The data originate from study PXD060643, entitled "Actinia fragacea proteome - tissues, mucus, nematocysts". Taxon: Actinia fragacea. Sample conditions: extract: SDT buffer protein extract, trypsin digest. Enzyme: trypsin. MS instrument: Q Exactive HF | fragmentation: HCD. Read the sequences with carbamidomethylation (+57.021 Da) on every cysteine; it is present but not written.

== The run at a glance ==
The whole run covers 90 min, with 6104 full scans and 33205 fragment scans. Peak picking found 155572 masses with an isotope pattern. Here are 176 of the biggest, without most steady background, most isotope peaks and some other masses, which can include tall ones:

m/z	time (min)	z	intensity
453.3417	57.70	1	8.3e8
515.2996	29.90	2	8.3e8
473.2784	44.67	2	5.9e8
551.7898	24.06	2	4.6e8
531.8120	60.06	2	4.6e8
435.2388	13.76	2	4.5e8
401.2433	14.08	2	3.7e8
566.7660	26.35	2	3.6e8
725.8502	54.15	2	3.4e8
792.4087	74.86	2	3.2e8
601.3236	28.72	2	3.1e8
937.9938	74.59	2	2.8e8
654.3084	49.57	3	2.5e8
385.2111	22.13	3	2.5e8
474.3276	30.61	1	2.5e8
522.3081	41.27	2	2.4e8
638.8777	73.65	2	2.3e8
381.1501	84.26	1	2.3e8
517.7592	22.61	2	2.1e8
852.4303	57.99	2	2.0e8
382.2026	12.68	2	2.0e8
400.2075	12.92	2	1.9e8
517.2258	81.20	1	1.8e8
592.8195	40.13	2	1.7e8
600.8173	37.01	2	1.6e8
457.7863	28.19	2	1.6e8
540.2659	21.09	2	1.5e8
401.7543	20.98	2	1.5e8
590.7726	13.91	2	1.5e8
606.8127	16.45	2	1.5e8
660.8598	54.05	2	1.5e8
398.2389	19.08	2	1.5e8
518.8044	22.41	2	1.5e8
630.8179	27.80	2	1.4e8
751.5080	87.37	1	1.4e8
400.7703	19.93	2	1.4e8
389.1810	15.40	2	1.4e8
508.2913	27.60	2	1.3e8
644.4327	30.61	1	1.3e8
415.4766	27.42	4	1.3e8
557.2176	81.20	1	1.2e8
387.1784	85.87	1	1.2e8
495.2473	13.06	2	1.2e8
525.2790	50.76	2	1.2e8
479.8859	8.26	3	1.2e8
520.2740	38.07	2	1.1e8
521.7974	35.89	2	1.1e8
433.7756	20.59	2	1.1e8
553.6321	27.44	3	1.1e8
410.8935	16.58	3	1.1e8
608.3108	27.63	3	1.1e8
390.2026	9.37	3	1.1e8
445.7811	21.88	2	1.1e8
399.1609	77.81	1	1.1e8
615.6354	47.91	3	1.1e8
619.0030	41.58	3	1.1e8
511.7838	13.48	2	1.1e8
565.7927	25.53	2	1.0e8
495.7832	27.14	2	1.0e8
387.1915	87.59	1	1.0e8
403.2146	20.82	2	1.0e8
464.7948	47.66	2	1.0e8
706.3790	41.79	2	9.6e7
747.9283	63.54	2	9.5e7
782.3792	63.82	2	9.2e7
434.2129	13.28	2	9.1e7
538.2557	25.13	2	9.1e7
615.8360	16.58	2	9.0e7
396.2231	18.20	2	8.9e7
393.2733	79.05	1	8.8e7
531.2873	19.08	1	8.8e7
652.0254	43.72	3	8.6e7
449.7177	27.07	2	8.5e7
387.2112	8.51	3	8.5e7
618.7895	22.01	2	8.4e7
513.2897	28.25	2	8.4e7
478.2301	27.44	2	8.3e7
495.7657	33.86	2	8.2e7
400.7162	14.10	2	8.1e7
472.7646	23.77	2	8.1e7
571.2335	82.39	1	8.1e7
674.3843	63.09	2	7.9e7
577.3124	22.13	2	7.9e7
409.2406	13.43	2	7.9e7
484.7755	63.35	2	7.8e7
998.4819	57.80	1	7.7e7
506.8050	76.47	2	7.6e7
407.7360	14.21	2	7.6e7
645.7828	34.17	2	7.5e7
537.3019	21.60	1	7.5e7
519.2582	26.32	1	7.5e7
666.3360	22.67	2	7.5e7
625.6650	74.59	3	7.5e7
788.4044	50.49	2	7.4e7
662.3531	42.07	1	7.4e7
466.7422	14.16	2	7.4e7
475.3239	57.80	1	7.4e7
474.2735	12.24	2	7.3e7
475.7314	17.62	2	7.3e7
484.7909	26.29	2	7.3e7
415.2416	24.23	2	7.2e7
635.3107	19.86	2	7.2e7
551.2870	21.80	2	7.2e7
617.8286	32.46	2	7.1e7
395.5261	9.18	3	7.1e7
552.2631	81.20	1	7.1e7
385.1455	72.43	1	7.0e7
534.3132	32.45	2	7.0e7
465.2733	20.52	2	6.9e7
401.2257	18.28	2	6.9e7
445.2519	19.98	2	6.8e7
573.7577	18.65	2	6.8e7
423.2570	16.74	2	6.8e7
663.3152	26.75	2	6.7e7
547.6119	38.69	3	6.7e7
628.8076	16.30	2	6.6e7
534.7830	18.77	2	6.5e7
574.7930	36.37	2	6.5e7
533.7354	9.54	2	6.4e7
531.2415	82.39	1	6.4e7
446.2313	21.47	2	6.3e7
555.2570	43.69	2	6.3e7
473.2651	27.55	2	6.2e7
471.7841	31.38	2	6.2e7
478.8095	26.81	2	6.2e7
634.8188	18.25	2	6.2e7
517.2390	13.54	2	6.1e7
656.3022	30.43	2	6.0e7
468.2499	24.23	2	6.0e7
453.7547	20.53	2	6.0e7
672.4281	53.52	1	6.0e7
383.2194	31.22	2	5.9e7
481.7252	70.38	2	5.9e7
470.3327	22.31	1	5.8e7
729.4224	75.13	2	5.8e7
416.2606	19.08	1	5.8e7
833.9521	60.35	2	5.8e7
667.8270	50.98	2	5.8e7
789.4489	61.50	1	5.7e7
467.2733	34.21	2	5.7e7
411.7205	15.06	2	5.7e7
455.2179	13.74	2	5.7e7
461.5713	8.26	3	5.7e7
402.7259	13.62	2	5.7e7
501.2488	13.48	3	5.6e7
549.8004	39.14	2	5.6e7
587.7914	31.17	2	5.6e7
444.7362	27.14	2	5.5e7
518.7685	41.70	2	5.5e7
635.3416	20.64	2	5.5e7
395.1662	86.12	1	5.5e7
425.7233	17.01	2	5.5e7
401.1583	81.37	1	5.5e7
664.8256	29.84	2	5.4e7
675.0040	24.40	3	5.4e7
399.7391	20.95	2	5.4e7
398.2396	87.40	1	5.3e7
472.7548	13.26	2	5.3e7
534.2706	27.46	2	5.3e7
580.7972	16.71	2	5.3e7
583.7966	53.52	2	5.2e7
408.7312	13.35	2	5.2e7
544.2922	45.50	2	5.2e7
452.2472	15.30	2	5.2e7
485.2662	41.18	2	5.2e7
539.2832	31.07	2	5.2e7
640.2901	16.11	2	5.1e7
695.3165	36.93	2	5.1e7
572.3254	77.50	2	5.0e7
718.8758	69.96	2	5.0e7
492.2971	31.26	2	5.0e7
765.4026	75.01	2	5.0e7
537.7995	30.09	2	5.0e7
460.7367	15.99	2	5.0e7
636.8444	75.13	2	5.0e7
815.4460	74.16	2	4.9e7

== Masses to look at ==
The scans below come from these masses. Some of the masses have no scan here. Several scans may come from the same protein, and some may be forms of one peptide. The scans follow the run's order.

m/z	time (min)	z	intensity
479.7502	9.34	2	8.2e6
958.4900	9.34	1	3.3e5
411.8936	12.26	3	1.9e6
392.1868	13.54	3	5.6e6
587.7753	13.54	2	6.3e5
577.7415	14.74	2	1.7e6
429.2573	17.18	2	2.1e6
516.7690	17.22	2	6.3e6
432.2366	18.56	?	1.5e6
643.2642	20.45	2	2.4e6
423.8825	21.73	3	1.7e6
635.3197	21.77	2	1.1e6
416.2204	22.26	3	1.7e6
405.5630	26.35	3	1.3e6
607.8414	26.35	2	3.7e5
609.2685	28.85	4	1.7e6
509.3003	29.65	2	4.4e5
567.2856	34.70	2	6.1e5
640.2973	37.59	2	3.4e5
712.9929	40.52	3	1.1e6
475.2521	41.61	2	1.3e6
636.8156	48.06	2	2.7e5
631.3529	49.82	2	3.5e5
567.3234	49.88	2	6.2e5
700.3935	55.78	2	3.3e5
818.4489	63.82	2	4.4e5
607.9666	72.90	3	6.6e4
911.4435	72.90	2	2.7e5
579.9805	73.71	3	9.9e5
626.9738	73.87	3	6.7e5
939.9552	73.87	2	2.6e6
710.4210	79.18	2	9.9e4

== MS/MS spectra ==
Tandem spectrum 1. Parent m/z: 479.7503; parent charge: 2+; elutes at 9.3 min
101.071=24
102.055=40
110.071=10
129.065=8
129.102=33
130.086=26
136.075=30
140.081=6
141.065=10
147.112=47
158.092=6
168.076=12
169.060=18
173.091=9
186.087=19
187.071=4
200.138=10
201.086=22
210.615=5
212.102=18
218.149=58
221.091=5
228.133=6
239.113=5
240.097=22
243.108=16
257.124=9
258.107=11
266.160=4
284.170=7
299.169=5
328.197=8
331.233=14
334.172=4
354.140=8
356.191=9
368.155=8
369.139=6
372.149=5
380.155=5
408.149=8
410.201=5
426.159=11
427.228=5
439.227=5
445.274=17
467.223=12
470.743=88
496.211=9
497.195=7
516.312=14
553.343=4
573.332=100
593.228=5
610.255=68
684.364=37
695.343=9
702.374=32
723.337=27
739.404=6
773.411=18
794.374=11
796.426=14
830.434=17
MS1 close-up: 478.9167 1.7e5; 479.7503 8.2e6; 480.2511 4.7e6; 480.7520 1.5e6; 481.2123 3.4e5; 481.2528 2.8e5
Assigned peaks: 147.112 is y1, 218.149 is y2, 331.233 is y3, 445.274 is y4, 773.411 is y7, 830.434 is y8, 186.087 is b2, 129.102 is y1-H2O, 130.086 is y1-NH3, 200.138 is y2-H2O, 168.076 is b2-H2O, 169.060 is b2-NH3, 354.140 is b4-NH3, 496.211 is b5-H2O, 497.195 is b5-NH3, 610.255 is b6-H2O, 723.337 is b7-H2O, 794.374 is b8-H2O, 101.071 is a1, 158.092 is a2, 470.743 is p-H2O^2, 173.091 is int(GE(me)-CO), 201.086 is int(GE(me)), 228.133 is int(NL), 240.097 is int(E(me)N-H2O), 243.108 is int(GQG), 258.107 is int(E(me)N), 299.169 is int(NLA)
Match: QGQGE(me)NLAK
Assignment confidence: high, 85%
From: Secreted protein PRY1-like (LOC116302439, A0A6P8IMI0, Actinia tenebrosa)

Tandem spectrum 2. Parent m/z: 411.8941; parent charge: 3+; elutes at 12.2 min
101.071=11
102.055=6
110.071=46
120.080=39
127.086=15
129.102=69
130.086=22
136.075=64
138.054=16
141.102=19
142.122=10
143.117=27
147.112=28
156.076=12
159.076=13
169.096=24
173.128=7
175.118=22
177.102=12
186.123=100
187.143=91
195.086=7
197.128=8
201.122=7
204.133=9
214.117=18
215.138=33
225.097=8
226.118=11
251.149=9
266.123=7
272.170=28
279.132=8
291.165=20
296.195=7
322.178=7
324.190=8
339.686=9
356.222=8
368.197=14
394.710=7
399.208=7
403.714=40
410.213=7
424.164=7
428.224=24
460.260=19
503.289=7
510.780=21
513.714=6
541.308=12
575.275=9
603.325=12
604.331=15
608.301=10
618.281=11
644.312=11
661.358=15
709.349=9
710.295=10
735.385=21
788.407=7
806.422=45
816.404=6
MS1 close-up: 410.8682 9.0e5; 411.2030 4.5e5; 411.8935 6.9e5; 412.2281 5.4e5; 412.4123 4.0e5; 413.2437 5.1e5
Assigned peaks: 147.112 is y1, 204.133 is y2, 291.165 is y3, 428.224 is y4, 541.308 is y5, 339.686 is y6^2, 735.385 is y7, 368.197 is y7^2, 806.422 is y8, 403.714 is y8^2, 460.260 is y9^2, 510.780 is y10^2, 214.117 is b2, 129.102 is y1-H2O, 130.086 is y1-NH3, 410.213 is y4-H2O, 788.407 is y8-H2O, 394.710 is y8-H2O^2, 186.123 is a2, 266.123 is int(AGH), 110.071 is imm H
Match: NVTLAGHLHSGK
Assignment confidence: very high, 99%
From: 116 kDa U5 small nuclear ribonucleoprotein component (LOC116306619, A0A6P8IZD7, Actinia tenebrosa)

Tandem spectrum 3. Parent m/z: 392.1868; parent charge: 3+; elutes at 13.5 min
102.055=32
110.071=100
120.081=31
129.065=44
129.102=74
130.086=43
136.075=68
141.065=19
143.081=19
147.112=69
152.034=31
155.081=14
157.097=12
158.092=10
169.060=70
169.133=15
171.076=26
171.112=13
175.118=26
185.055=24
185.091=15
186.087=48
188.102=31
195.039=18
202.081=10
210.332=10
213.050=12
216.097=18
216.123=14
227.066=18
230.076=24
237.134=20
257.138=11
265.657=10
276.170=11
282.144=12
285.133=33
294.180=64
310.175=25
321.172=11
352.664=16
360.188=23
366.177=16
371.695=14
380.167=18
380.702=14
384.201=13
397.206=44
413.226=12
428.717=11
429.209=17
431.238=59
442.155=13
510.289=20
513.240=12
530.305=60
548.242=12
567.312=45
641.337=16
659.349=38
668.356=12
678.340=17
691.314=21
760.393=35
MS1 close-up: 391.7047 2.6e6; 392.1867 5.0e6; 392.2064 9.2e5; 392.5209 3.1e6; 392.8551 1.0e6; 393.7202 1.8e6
Assigned peaks: 147.112 is y1, 294.180 is y2, 431.238 is y3, 216.123 is y3^2, 530.305 is y4, 265.657 is y4^2, 659.349 is y5, 760.393 is y6, 380.702 is y6^2, 186.087 is b2, 129.102 is y1-H2O, 130.086 is y1-NH3, 276.170 is y2-H2O, 413.226 is y3-H2O, 641.337 is y5-H2O, 321.172 is y5-H2O^2, 371.695 is y6-H2O^2, 428.717 is y7-H2O^2, 429.209 is y7-NH3^2, 169.060 is b2-NH3, 158.092 is a2, 188.102 is int(NT-CO), 202.081 is int(DN-CO), 216.097 is int(NT), 230.076 is int(DN), 237.134 is int(VH), 257.138 is int(HF-CO), 285.133 is int(HF), 366.177 is int(EVH), 384.201 is int(VHF), 513.240 is int(EVHF), 102.055 is imm E, 110.071 is imm H, 120.081 is imm F
Match: GQDNTEVHFK
Assignment confidence: very high, 99%
From: Small ubiquitin-related modifier (LOC116302933, A0A6P8IMG7, Actinia tenebrosa)

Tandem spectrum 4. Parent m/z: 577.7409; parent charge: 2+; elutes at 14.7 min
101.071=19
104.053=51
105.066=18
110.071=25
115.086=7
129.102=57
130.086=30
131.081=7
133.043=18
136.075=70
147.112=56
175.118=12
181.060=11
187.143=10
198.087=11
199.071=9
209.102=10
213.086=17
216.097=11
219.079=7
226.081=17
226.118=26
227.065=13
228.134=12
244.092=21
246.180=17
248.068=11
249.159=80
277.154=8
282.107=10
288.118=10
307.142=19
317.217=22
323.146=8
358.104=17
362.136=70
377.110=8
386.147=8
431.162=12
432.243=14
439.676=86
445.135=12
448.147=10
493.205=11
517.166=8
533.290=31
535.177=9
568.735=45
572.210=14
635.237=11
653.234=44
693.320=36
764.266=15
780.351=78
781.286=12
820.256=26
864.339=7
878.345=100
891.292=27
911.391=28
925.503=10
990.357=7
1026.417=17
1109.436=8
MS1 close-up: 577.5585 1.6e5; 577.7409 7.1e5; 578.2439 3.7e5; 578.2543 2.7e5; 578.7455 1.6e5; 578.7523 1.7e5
Assigned peaks: 147.112 is y1, 246.180 is y2, 317.217 is y3, 432.243 is y4, 533.290 is y5, 693.320 is y6, 780.351 is y7, 911.391 is y8, 1026.417 is y9, 244.092 is b2, 129.102 is y1-H2O, 130.086 is y1-NH3, 226.081 is b2-H2O, 227.065 is b2-NH3, 358.104 is b3-NH3, 445.135 is b4-NH3, 820.256 is b7-H2O, 891.292 is b8-H2O, 990.357 is b9-H2O, 101.071 is a1, 216.097 is a2, 568.735 is p-H2O^2, 288.118 is int(TDA), 377.110 is int(CTD), 448.147 is int(CTDA), 104.053 is imm M, 133.043 is imm C(cam)
Match: QDMSCTDAVK
Assignment confidence: very high, 99%
From: Proteasome subunit alpha type (LOC116300544, A0A6P8IEI2, Actinia tenebrosa)

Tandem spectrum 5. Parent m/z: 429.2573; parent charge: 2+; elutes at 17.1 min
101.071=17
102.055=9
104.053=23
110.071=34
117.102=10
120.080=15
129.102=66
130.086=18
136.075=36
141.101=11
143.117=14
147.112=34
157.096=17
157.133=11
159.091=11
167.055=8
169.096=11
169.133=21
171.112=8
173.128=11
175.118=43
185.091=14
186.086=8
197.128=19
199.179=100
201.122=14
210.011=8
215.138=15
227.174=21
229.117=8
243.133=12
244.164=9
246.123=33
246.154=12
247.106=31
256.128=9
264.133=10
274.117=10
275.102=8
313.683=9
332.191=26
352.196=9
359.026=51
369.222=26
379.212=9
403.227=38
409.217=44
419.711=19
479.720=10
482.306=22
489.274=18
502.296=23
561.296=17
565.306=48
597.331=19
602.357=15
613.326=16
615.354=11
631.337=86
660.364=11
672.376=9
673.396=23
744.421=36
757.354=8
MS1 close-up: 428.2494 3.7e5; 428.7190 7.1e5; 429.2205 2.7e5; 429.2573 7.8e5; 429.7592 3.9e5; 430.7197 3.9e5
Assigned peaks: 147.112 is y1, 332.191 is y3, 403.227 is y4, 502.296 is y5, 631.337 is y6, 744.421 is y7, 227.174 is b2, 129.102 is y1-H2O, 130.086 is y1-NH3, 613.326 is y6-H2O, 199.179 is a2, 101.071 is imm Q, 102.055 is imm E
Match: IIEVAGQK
Assignment confidence: very high, 99%
From: Ras-related protein Rab-14 (LOC116303766, A0A6P8ISB9, Actinia tenebrosa)

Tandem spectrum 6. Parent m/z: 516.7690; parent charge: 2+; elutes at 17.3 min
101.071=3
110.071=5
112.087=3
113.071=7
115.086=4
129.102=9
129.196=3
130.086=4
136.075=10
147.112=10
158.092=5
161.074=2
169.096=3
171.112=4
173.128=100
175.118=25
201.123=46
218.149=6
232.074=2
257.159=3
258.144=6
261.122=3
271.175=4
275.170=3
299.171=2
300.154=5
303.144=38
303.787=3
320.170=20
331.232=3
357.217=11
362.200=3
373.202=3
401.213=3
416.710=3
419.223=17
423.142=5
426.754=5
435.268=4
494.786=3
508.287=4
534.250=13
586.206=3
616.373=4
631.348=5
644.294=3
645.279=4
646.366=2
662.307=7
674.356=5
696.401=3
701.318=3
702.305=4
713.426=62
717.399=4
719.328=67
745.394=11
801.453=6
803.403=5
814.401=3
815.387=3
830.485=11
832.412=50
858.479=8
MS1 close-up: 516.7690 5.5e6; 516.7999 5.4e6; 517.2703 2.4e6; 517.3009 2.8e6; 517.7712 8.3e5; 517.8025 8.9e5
Assigned peaks: 147.112 is y1, 275.170 is y2, 362.200 is y3, 419.223 is y4, 534.250 is y5, 662.307 is y6, 719.328 is y7, 832.412 is y8, 416.710 is y8^2, 201.123 is b2, 129.102 is y1-H2O, 130.086 is y1-NH3, 257.159 is y2-H2O, 258.144 is y2-NH3, 401.213 is y4-H2O, 644.294 is y6-H2O, 645.279 is y6-NH3, 701.318 is y7-H2O, 702.305 is y7-NH3, 814.401 is y8-H2O, 815.387 is y8-NH3, 173.128 is a2, 171.112 is int(LG), 299.171 is int(LGQ), 101.071 is imm Q
Match: SLLGQDGSQK
Assignment confidence: very high, 99%
From: Eukaryotic translation initiation factor 5A (LOC116291404, A0A6P8HHL6, Actinia tenebrosa)

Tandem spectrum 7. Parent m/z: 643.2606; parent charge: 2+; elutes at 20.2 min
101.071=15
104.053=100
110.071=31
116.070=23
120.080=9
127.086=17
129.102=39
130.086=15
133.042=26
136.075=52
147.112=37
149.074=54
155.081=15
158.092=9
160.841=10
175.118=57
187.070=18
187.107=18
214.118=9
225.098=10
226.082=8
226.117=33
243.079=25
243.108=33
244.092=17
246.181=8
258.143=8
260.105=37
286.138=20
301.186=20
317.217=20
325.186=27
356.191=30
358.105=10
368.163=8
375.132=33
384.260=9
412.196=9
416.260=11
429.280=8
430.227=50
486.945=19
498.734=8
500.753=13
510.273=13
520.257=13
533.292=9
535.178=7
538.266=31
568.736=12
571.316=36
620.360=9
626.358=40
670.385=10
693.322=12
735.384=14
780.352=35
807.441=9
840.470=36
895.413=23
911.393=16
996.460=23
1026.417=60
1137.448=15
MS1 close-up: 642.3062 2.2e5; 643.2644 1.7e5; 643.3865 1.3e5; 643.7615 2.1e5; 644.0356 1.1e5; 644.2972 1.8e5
Compared with scan 4, the neutral mass is about 131.04 Da heavier. Shared peaks include scan 4's y1, y2, y3, y5, y6, y7, y8 and y9. Moved by the same mass: scan 4's b2 to 375.132 (b3 here).
Assigned peaks: 147.112 is y1, 246.181 is y2, 317.217 is y3, 533.292 is y5, 693.322 is y6, 780.352 is y7, 911.393 is y8, 1026.417 is y9, 260.105 is b2, 375.132 is b3, 129.102 is y1-H2O, 130.086 is y1-NH3, 258.143 is y5-H2O^2, 1137.448 is y10-NH3, 568.736 is y10-H2O^2, 243.079 is b2-NH3, 358.105 is b3-NH3, 286.138 is int(DAV), 101.071 is imm Q, 104.053 is imm M, 133.042 is imm C(cam)
Match: MQDMSCTDAVK
Assignment confidence: very high, 99%
From: Proteasome subunit alpha type (LOC116300544, A0A6P8IEI2, Actinia tenebrosa)

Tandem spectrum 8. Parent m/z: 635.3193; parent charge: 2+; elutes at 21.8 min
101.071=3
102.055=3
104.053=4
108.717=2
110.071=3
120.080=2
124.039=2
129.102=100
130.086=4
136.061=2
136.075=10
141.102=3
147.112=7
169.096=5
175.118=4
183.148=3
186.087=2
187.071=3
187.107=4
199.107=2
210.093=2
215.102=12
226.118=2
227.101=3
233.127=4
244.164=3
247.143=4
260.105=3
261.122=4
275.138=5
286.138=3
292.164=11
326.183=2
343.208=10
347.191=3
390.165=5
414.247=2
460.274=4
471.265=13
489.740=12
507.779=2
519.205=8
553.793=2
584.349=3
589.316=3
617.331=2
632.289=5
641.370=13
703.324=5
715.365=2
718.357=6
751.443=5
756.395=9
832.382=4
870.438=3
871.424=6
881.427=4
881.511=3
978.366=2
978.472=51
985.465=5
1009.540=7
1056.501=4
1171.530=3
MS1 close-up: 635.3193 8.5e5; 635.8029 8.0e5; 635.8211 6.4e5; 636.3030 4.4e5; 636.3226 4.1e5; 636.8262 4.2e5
Assigned peaks: 147.112 is y1, 347.191 is y3, 460.274 is y4, 589.316 is y5, 718.357 is y6, 881.427 is y7, 978.472 is y8, 489.740 is y8^2, 553.793 is y9^2, 292.164 is b2, 129.102 is y1-H2O, 130.086 is y1-NH3, 275.138 is b2-NH3, 390.165 is int(PYE), 519.205 is int(PYEE), 632.289 is int(PYEEL), 703.324 is int(PYEELA), 102.055 is imm E, 136.075 is imm Y
Match: YKPYEELAEK
Assignment confidence: very high, 99%
From: Hemicentin-2-like (LOC116286844, A0A6P8H9X0, Actinia tenebrosa)

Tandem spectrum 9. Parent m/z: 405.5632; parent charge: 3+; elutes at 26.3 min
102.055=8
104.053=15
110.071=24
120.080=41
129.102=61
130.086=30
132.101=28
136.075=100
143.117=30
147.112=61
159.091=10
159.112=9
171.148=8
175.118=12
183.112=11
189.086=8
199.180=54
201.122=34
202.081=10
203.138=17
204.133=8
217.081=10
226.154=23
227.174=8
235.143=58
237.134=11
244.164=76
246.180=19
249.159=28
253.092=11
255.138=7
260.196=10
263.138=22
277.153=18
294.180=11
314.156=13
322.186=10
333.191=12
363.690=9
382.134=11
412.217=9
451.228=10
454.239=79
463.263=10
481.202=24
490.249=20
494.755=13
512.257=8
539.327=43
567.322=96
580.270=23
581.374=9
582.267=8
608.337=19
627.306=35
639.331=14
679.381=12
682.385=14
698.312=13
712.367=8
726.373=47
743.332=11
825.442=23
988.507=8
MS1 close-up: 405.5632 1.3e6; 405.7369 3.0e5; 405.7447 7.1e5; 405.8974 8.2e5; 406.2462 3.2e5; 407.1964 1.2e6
Assigned peaks: 147.112 is y1, 246.180 is y2, 490.249 is y4, 627.306 is y5, 314.156 is y5^2, 726.373 is y6, 363.690 is y6^2, 825.442 is y7, 988.507 is y8, 494.755 is y8^2, 227.174 is b2, 129.102 is y1-H2O, 130.086 is y1-NH3, 199.180 is a2, 382.134 is int(HDE), 451.228 is int(VVHD), 481.202 is int(VHDE), 102.055 is imm E, 110.071 is imm H, 136.075 is imm Y
Match: IIYVVHDEVK
Assignment confidence: very high, 99%
From: Proteasome subunit alpha type (LOC116300544, A0A6P8IEI2, Actinia tenebrosa)

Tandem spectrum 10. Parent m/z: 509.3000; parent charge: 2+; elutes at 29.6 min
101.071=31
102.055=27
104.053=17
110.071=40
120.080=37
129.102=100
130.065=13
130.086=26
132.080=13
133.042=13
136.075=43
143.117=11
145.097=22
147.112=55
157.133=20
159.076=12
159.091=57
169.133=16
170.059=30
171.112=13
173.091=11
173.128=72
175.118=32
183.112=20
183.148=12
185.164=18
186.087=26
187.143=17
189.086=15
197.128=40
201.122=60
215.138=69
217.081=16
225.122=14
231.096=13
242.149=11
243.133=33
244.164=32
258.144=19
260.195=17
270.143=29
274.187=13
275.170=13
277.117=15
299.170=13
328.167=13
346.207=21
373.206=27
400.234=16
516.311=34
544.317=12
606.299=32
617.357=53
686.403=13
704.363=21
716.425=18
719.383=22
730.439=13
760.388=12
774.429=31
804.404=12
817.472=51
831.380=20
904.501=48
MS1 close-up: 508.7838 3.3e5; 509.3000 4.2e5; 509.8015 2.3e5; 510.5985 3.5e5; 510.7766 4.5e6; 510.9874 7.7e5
Assigned peaks: 147.112 is y1, 275.170 is y2, 346.207 is y3, 516.311 is y5, 617.357 is y6, 730.439 is y7, 817.472 is y8, 904.501 is y9, 201.122 is b2, 129.102 is y1-H2O, 130.086 is y1-NH3, 258.144 is y2-NH3, 400.234 is y8-H2O^2, 183.112 is b2-H2O, 270.143 is b3-H2O, 173.128 is a2, 242.149 is int(GLA), 101.071 is imm Q
Match: LSSLTGLAQK
Assignment confidence: very high, 99%
From: Hemicentin-2-like (LOC116286844, A0A6P8H9X0, Actinia tenebrosa)

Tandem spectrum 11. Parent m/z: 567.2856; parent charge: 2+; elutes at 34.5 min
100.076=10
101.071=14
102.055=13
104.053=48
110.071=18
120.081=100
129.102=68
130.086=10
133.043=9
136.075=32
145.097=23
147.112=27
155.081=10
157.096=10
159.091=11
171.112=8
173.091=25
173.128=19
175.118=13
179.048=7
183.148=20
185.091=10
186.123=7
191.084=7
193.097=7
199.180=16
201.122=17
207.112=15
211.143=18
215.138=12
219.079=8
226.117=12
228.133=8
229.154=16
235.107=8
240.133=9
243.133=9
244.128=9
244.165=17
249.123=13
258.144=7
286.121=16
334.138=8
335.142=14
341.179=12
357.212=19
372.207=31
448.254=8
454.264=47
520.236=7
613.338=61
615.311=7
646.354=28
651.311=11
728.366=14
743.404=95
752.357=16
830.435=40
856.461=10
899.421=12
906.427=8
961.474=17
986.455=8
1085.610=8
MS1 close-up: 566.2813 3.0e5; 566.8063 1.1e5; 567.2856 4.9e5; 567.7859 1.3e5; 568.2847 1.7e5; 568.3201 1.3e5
Assigned peaks: 147.112 is y1, 448.254 is y4, 646.354 is y6, 743.404 is y7, 372.207 is y7^2, 830.435 is y8, 961.474 is y9, 173.091 is b2, 129.102 is y1-H2O, 130.086 is y1-NH3, 155.081 is b2-H2O, 286.121 is b3-H2O, 145.097 is a2, 104.053 is imm M, 120.081 is imm F
Match: ATMSPPTGPFK
Assignment confidence: very high, 99%
From: Hemicentin-2-like (LOC116286844, A0A6P8H9X0, Actinia tenebrosa)

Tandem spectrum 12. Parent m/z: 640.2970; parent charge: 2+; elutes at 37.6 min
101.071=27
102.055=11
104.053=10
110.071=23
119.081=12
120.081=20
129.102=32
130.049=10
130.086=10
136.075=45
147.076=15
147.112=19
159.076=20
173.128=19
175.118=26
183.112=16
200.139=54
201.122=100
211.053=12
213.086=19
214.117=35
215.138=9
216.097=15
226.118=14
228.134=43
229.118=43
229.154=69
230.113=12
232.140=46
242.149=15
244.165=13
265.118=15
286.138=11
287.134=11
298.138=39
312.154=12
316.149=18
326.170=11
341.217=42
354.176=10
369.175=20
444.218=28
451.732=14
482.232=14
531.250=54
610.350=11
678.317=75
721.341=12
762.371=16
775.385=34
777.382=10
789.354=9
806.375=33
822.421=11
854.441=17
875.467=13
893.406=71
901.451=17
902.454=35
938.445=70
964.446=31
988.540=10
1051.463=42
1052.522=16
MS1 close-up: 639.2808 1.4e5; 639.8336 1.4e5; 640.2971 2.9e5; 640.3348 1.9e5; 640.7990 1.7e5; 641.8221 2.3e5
Assigned peaks: 175.118 is y1, 232.140 is y2, 444.218 is y4, 531.250 is y5, 678.317 is y6, 806.375 is y7, 893.406 is y8, 964.446 is y9, 229.118 is b2, 316.149 is b3, 789.354 is y7-NH3, 298.138 is b3-H2O, 369.175 is b4-H2O, 201.122 is a2, 287.134 is int(ASQ), 101.071 is imm Q, 120.081 is imm F
Match: DLSASQFSPDGR
Assignment confidence: very high, 99%
From: Proteasome subunit alpha type (LOC116300544, A0A6P8IEI2, Actinia tenebrosa)

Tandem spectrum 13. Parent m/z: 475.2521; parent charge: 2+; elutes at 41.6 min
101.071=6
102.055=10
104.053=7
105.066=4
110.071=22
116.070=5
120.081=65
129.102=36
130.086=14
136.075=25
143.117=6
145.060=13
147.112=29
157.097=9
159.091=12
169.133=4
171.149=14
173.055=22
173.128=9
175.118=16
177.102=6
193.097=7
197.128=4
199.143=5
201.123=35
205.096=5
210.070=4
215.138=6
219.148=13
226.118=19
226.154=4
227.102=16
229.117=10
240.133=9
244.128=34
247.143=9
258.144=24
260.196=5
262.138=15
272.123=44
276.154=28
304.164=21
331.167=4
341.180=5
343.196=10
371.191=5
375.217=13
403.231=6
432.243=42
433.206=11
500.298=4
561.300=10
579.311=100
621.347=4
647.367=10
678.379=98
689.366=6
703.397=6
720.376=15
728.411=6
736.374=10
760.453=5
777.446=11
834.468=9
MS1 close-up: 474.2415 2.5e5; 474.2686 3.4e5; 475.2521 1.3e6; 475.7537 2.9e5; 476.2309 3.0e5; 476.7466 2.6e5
Assigned peaks: 147.112 is y1, 276.154 is y2, 432.243 is y4, 579.311 is y5, 678.379 is y6, 777.446 is y7, 834.468 is y8, 173.055 is b2, 272.123 is b3, 371.191 is b4, 129.102 is y1-H2O, 130.086 is y1-NH3, 258.144 is y2-H2O, 561.300 is y5-H2O, 145.060 is a2, 244.128 is a3, 343.196 is a4, 157.097 is int(GV), 171.149 is int(VV-CO), 177.102 is int(FG-CO), 199.143 is int(VV), 201.123 is int(VE-CO), 205.096 is int(FG), 219.148 is int(VF-CO), 229.117 is int(VE), 247.143 is int(VF), 304.164 is int(VFG), 403.231 is int(GVVF), 433.206 is int(FGVE), 102.055 is imm E, 120.081 is imm F
Match: N(deam)GVVFGVEK
Assignment confidence: very high, 99%
From: Proteasome subunit alpha type (LOC116300544, A0A6P8IEI2, Actinia tenebrosa)

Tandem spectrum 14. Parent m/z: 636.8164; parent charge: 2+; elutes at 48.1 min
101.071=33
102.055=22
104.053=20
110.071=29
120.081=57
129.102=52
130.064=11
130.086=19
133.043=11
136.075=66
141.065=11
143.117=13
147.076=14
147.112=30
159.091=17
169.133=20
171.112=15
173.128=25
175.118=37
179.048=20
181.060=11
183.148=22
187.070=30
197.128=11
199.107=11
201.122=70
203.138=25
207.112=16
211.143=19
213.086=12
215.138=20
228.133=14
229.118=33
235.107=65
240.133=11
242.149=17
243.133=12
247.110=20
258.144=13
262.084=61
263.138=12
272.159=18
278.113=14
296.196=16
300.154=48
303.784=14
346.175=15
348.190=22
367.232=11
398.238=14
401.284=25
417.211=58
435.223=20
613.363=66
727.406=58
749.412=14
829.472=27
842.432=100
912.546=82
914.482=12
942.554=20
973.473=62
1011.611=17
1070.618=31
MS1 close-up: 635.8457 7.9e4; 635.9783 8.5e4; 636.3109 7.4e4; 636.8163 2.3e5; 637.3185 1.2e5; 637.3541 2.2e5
Assigned peaks: 175.118 is y1, 401.284 is y3, 613.363 is y5, 727.406 is y6, 842.432 is y7, 973.473 is y8, 187.070 is b2, 300.154 is b3, 272.159 is a3, 104.053 is imm M
Match: ADLMDNPDLIR
Assignment confidence: very high, 99%
From: 116 kDa U5 small nuclear ribonucleoprotein component (LOC116306619, A0A6P8IZD7, Actinia tenebrosa)

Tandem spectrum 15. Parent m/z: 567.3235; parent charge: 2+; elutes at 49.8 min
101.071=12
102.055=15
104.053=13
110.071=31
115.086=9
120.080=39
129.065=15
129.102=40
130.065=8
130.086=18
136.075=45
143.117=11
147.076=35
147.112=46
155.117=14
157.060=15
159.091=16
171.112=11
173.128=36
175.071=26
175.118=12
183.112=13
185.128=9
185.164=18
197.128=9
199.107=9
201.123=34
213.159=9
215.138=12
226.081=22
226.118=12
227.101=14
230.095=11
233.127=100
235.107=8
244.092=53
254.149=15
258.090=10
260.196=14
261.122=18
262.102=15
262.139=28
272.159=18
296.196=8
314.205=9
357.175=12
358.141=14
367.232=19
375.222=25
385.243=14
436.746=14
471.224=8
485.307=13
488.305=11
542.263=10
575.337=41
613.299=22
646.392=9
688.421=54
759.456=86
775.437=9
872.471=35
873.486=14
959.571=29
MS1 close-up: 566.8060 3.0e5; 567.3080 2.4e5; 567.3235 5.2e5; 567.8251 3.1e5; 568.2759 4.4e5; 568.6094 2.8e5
Assigned peaks: 147.112 is y1, 262.139 is y2, 375.222 is y3, 488.305 is y4, 575.337 is y5, 688.421 is y6, 759.456 is y7, 959.571 is y9, 175.071 is b2, 262.102 is b3, 129.102 is y1-H2O, 130.086 is y1-NH3, 157.060 is b2-H2O, 244.092 is b3-H2O, 357.175 is b4-H2O, 147.076 is a2, 254.149 is int(SLA-H2O), 272.159 is int(SLA), 296.196 is int(LSL-H2O), 314.205 is int(LSL), 385.243 is int(SLAL)
Match: SSSLALSLIDK
Assignment confidence: very high, 99%
From: Hemicentin-2-like (LOC116286844, A0A6P8H9X0, Actinia tenebrosa)

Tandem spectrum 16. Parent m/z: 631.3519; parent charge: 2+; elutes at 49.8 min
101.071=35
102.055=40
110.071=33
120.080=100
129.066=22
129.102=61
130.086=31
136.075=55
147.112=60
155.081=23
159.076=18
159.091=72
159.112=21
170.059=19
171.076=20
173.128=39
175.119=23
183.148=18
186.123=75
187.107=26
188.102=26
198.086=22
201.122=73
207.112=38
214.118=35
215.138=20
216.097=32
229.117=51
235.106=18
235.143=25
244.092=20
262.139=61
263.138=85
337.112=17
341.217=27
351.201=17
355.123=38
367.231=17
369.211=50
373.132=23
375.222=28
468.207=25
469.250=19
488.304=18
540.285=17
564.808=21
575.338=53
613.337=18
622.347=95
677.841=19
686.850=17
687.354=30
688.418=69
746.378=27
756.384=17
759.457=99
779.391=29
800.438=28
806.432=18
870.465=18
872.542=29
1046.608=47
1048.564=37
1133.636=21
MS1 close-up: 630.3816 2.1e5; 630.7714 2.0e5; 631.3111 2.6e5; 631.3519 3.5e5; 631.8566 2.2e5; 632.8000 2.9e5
Relative to scan 15, this peptide measures about 128.06 Da heavier. Shared peaks include scan 15's y1, y2, y3, y4, y5, y6 and y7.
Assigned peaks: 147.112 is y1, 262.139 is y2, 375.222 is y3, 488.304 is y4, 575.338 is y5, 688.418 is y6, 759.457 is y7, 872.542 is y8, 1046.608 is y10, 1133.636 is y11, 216.097 is b2, 129.102 is y1-H2O, 130.086 is y1-NH3, 198.086 is b2-H2O, 373.132 is b4-NH3, 756.384 is b8-H2O, 101.071 is a1, 188.102 is a2, 622.347 is p-H2O^2
Match: QSSSLALSLIDK
Assignment confidence: very high, 99%
From: Hemicentin-2-like (LOC116286844, A0A6P8H9X0, Actinia tenebrosa)

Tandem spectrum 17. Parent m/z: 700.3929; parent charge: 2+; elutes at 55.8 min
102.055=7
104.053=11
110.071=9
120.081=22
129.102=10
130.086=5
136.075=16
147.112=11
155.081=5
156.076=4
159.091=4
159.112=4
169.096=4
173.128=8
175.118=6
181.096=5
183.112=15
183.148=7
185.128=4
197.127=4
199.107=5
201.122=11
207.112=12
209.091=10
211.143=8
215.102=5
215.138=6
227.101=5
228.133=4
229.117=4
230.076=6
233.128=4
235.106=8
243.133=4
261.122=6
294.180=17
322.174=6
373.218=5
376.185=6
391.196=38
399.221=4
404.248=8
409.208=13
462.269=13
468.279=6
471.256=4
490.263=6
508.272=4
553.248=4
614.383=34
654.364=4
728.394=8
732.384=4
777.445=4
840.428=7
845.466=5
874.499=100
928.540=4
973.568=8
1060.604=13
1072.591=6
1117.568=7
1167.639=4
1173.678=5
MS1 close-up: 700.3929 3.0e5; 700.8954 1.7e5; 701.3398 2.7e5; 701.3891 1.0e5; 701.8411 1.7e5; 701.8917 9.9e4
Assigned peaks: 147.112 is y1, 404.248 is y4, 614.383 is y6, 777.445 is y7, 874.499 is y8, 973.568 is y9, 1060.604 is y10, 1173.678 is y11, 227.101 is b2, 129.102 is y1-H2O, 130.086 is y1-NH3, 209.091 is b2-H2O, 322.174 is b3-H2O, 409.208 is b4-H2O, 508.272 is b5-H2O, 102.055 is a1, 199.107 is a2, 173.128 is int(IS-CO), 183.112 is int(IS-H2O), 183.148 is int(PI-CO), 197.127 is int(VP), 201.122 is int(IS), 211.143 is int(PI), 215.138 is int(LT), 233.128 is int(PY-CO), 261.122 is int(PY), 468.279 is int(PLTGV), 471.256 is int(PYPL), 136.075 is imm Y
Match: EPISVPYPLTGVK
Assignment confidence: very high, 99%
From: Hemicentin-2-like (LOC116286844, A0A6P8H9X0, Actinia tenebrosa)

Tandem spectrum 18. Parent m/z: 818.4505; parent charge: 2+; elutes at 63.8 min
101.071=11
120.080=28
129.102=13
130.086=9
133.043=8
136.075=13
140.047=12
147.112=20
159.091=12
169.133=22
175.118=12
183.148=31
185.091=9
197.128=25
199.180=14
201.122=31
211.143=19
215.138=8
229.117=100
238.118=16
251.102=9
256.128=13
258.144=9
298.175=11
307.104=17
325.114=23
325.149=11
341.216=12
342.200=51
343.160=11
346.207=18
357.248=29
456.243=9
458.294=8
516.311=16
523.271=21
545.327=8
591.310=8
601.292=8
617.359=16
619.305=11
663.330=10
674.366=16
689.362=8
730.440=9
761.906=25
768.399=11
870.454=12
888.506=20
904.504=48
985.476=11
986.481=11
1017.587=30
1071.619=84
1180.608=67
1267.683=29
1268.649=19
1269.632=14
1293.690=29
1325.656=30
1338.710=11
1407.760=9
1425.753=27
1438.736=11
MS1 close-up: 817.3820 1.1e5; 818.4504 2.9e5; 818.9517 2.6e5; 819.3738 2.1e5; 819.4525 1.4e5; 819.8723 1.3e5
Compared with scan 10, this peptide measures about 618.30 Da heavier. Recurring here: scan 10's y1, y3, y5, y6, y7 and y9.
Assigned peaks: 147.112 is y1, 346.207 is y3, 516.311 is y5, 617.359 is y6, 730.440 is y7, 904.504 is y9, 1017.587 is y10, 1267.683 is y12, 1338.710 is y13, 1425.753 is y14, 761.906 is y15^2, 211.143 is b2, 298.175 is b3, 456.243 is b5, 619.305 is b6, 129.102 is y1-H2O, 130.086 is y1-NH3, 258.144 is y2-NH3, 601.292 is b6-H2O, 183.148 is a2, 591.310 is a6, 238.118 is int(PSA-H2O), 256.128 is int(PSA), 343.160 is int(PSAS), 101.071 is imm Q, 136.075 is imm Y
Match: LPSASYLSSLTGLAQK
Assignment confidence: very high, 99%
From: a variant or close relative of Hemicentin-2-like (LOC116286844, A0A6P8H9X0, Actinia tenebrosa)

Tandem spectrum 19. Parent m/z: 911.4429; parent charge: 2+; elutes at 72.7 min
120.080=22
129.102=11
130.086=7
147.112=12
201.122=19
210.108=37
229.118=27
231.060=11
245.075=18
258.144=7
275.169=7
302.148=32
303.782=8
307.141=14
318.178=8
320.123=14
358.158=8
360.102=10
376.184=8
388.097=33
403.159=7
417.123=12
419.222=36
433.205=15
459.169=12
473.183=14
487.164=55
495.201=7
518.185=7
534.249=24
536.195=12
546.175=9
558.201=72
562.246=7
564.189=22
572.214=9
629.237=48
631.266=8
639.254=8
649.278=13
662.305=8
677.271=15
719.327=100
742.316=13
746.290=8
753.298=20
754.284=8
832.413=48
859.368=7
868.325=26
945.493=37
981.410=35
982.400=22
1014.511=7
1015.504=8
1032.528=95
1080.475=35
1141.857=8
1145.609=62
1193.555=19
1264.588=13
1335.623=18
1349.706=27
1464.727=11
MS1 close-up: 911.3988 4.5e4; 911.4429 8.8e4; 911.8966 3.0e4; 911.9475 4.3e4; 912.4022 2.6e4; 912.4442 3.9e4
Relative to scan 6, this peptide measures about 789.35 Da heavier. Recurring here: scan 6's y1, y2, y4, y5, y6, y7 and y8.
Assigned peaks: 147.112 is y1, 275.169 is y2, 419.222 is y4, 534.249 is y5, 662.305 is y6, 719.327 is y7, 832.413 is y8, 945.493 is y9, 1032.528 is y10, 1145.609 is y11, 1349.706 is y13, 1464.727 is y14, 229.118 is b2, 358.158 is b3, 473.183 is b4, 677.271 is b6, 129.102 is y1-H2O, 130.086 is y1-NH3, 258.144 is y2-NH3, 1014.511 is y10-H2O, 1015.504 is y10-NH3, 859.368 is b8-H2O, 201.122 is a2, 649.278 is a6, 245.075 is int(DE), 318.178 is int(GFL), 320.123 is int(DGF), 360.102 is int(DED), 417.123 is int(DEDG), 433.205 is int(DGFL), 120.080 is imm F
Match: IDEDGFLSLLGQDGSQK
Assignment confidence: very high, 99%
From: Eukaryotic translation initiation factor 5A (LOC116291404, A0A6P8HHL6, Actinia tenebrosa)

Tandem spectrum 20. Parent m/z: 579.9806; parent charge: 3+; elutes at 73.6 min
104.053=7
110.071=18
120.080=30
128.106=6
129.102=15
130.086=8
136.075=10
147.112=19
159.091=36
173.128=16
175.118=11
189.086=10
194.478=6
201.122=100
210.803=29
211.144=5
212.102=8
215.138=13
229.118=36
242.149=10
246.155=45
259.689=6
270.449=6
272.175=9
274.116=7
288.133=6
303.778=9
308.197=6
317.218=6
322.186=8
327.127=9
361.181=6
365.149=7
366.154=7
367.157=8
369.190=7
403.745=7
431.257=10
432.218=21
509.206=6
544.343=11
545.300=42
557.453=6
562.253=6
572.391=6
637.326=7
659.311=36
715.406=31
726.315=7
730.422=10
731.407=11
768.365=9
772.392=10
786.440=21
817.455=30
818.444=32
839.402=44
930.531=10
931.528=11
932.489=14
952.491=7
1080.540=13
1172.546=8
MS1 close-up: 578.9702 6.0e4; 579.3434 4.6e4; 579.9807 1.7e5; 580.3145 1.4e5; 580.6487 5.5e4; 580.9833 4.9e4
Assigned peaks: 175.118 is y1, 246.155 is y2, 361.181 is y3, 432.218 is y4, 545.300 is y5, 715.406 is y7, 786.440 is y8, 229.118 is b2, 637.326 is b6, 768.365 is b7, 839.402 is b8, 952.491 is b9, 1080.540 is b11, 201.122 is a2, 242.149 is int(IAG), 104.053 is imm M, 110.071 is imm H
Match: IDTHIGMAIAGLLADAR
Assignment confidence: very high, 99%
From: Proteasome subunit alpha type (LOC116300544, A0A6P8IEI2, Actinia tenebrosa)

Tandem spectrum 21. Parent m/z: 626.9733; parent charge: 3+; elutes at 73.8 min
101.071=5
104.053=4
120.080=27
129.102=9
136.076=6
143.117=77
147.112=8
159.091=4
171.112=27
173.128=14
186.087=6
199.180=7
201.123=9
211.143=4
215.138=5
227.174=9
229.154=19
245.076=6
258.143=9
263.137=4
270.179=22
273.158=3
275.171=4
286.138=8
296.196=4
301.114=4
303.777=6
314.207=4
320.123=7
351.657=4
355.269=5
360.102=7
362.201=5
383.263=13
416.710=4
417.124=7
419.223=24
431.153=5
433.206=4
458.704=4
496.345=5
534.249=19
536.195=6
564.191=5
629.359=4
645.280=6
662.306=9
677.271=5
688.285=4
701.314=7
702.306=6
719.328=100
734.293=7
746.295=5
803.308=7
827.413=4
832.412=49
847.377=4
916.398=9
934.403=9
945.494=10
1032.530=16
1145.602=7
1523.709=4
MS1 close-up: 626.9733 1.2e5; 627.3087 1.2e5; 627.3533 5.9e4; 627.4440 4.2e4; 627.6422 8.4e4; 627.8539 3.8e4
Compared with scan 19, this peptide measures about 57.03 Da heavier. Recurring here: that scan's y4, y5, y6, y7, y8, y9, y10 and y11. Shifted by that mass: scan 19's b2 to 286.138 (b3 here), b6 to 734.293 (b7 here).
Assigned peaks: 147.112 is y1, 275.171 is y2, 362.201 is y3, 419.223 is y4, 534.249 is y5, 662.306 is y6, 719.328 is y7, 832.412 is y8, 416.710 is y8^2, 945.494 is y9, 1032.530 is y10, 1145.602 is y11, 171.112 is b2, 286.138 is b3, 734.293 is b7, 847.377 is b8, 934.403 is b9, 129.102 is y1-H2O, 645.280 is y6-NH3, 701.314 is y7-H2O, 702.306 is y7-NH3, 351.657 is y7-NH3^2, 916.398 is b9-H2O, 143.117 is a2, 258.143 is a3, 173.128 is int(LS-CO), 186.087 is int(GQ), 199.180 is int(LL-CO), 201.123 is int(LS), 227.174 is int(LL), 245.076 is int(DE), 296.196 is int(LSL-H2O), 301.114 is int(GQD), 314.207 is int(LSL), 320.123 is int(DGF), 360.102 is int(DED), 417.124 is int(DEDG), 433.206 is int(DGFL), 101.071 is imm Q, 120.080 is imm F
Match: GIDEDGFLSLLGQDGSQK
Assignment confidence: very high, 99%
From: Eukaryotic translation initiation factor 5A (LOC116291404, A0A6P8HHL6, Actinia tenebrosa)

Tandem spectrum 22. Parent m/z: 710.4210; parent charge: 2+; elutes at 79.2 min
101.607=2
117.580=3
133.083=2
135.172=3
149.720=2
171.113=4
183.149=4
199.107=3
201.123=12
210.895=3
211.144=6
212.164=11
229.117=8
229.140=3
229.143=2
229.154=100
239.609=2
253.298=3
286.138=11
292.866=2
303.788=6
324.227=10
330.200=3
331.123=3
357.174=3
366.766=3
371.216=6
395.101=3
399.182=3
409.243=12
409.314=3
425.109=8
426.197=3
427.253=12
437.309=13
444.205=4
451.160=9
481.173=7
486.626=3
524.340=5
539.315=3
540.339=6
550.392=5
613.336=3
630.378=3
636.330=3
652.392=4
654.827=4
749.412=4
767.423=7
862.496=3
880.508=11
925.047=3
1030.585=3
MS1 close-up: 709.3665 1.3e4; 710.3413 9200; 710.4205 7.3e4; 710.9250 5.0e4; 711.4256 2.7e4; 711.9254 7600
Assigned peaks: 229.154 is y2, 330.200 is y3, 427.253 is y4, 540.339 is y5, 229.117 is b2, 286.138 is b3, 357.174 is b4, 444.205 is b5, 767.423 is b8, 880.508 is b9, 211.144 is y2-H2O, 409.243 is y4-H2O, 426.197 is b5-H2O, 636.330 is b7-H2O, 749.412 is b8-H2O, 862.496 is b9-H2O, 201.123 is a2, 171.113 is int(LG), 199.107 is int(PT), 324.227 is int(PLL), 437.309 is int(PLLL), 550.392 is int(PLLLI)
Match: DLGASPLLLIPTPL
Assignment confidence: very high, 99%
From: beta-N-acetylhexosaminidase (LOC116300354, A0A6P8IC66, Actinia tenebrosa)

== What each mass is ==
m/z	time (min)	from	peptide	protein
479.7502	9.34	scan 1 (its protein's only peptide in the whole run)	QGQGE(me)NLAK	Secreted protein PRY1-like (A0A6P8IMI0) (rests on one peptide)
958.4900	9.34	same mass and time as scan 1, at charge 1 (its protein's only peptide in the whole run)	QGQGE(me)NLAK	Secreted protein PRY1-like (A0A6P8IMI0) (rests on one peptide)
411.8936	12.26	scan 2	NVTLAGHLHSGK	116 kDa U5 small nuclear ribonucleoprotein component (A0A6P8IZD7)
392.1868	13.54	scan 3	GQDNTEVHFK	Small ubiquitin-related modifier (A0A6P8IMG7)
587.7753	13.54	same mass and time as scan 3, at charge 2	GQDNTEVHFK	Small ubiquitin-related modifier (A0A6P8IMG7)
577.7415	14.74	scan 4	QDMSCTDAVK	Proteasome subunit alpha type (A0A6P8IEI2)
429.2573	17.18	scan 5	IIEVAGQK	Ras-related protein Rab-14 (A0A6P8ISB9)
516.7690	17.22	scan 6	SLLGQDGSQK	Eukaryotic translation initiation factor 5A (A0A6P8HHL6)
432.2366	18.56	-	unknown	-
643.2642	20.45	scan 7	MQDMSCTDAVK	Proteasome subunit alpha type (A0A6P8IEI2)
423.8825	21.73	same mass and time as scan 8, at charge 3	YKPYEELAEK	Hemicentin-2-like (A0A6P8H9X0)
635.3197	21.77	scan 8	YKPYEELAEK	Hemicentin-2-like (A0A6P8H9X0)
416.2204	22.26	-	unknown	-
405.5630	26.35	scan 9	IIYVVHDEVK	Proteasome subunit alpha type (A0A6P8IEI2)
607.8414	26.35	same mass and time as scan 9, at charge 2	IIYVVHDEVK	Proteasome subunit alpha type (A0A6P8IEI2)
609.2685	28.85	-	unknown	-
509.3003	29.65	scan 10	LSSLTGLAQK	Hemicentin-2-like (A0A6P8H9X0)
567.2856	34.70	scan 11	ATMSPPTGPFK	Hemicentin-2-like (A0A6P8H9X0)
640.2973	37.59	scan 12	DLSASQFSPDGR	Proteasome subunit alpha type (A0A6P8IEI2)
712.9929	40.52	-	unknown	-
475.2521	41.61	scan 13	N(deam)GVVFGVEK	Proteasome subunit alpha type (A0A6P8IEI2)
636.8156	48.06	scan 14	ADLMDNPDLIR	116 kDa U5 small nuclear ribonucleoprotein component (A0A6P8IZD7)
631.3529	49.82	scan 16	QSSSLALSLIDK	Hemicentin-2-like (A0A6P8H9X0)
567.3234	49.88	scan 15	SSSLALSLIDK	Hemicentin-2-like (A0A6P8H9X0)
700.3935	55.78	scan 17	EPISVPYPLTGVK	Hemicentin-2-like (A0A6P8H9X0)
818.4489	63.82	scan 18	LPSASYLSSLTGLAQK	a variant or close relative of Hemicentin-2-like (A0A6P8H9X0)
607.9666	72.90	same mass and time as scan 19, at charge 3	IDEDGFLSLLGQDGSQK	Eukaryotic translation initiation factor 5A (A0A6P8HHL6)
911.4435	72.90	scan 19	IDEDGFLSLLGQDGSQK	Eukaryotic translation initiation factor 5A (A0A6P8HHL6)
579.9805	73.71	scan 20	IDTHIGMAIAGLLADAR	Proteasome subunit alpha type (A0A6P8IEI2)
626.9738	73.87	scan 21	GIDEDGFLSLLGQDGSQK	Eukaryotic translation initiation factor 5A (A0A6P8HHL6)
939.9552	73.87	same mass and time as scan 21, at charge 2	GIDEDGFLSLLGQDGSQK	Eukaryotic translation initiation factor 5A (A0A6P8HHL6)
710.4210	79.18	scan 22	DLGASPLLLIPTPL	beta-N-acetylhexosaminidase (A0A6P8IC66)

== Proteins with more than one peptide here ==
- Scans 2 and 14: 2 peptides of 116 kDa U5 small nuclear ribonucleoprotein component (LOC116306619, A0A6P8IZD7, Actinia tenebrosa). These scans cover residues 119-141 of its 972 residues.
- Scans 4, 7, 9, 12, 13 and 20: 6 peptides of Proteasome subunit alpha type (LOC116300544, A0A6P8IEI2, Actinia tenebrosa). These scans cover residues 9-20, 44-52, 70-86, 181-191 and 196-205 of its 254 residues.
- Scans 6, 19 and 21: 3 peptides of Eukaryotic translation initiation factor 5A (LOC116291404, A0A6P8HHL6, Actinia tenebrosa). These scans cover residues 91-108 of its 154 residues.
- Scans 8, 10, 11, 15, 16, 17 and 18: 7 peptides of Hemicentin-2-like (LOC116286844, A0A6P8H9X0, Actinia tenebrosa) or of its close relatives.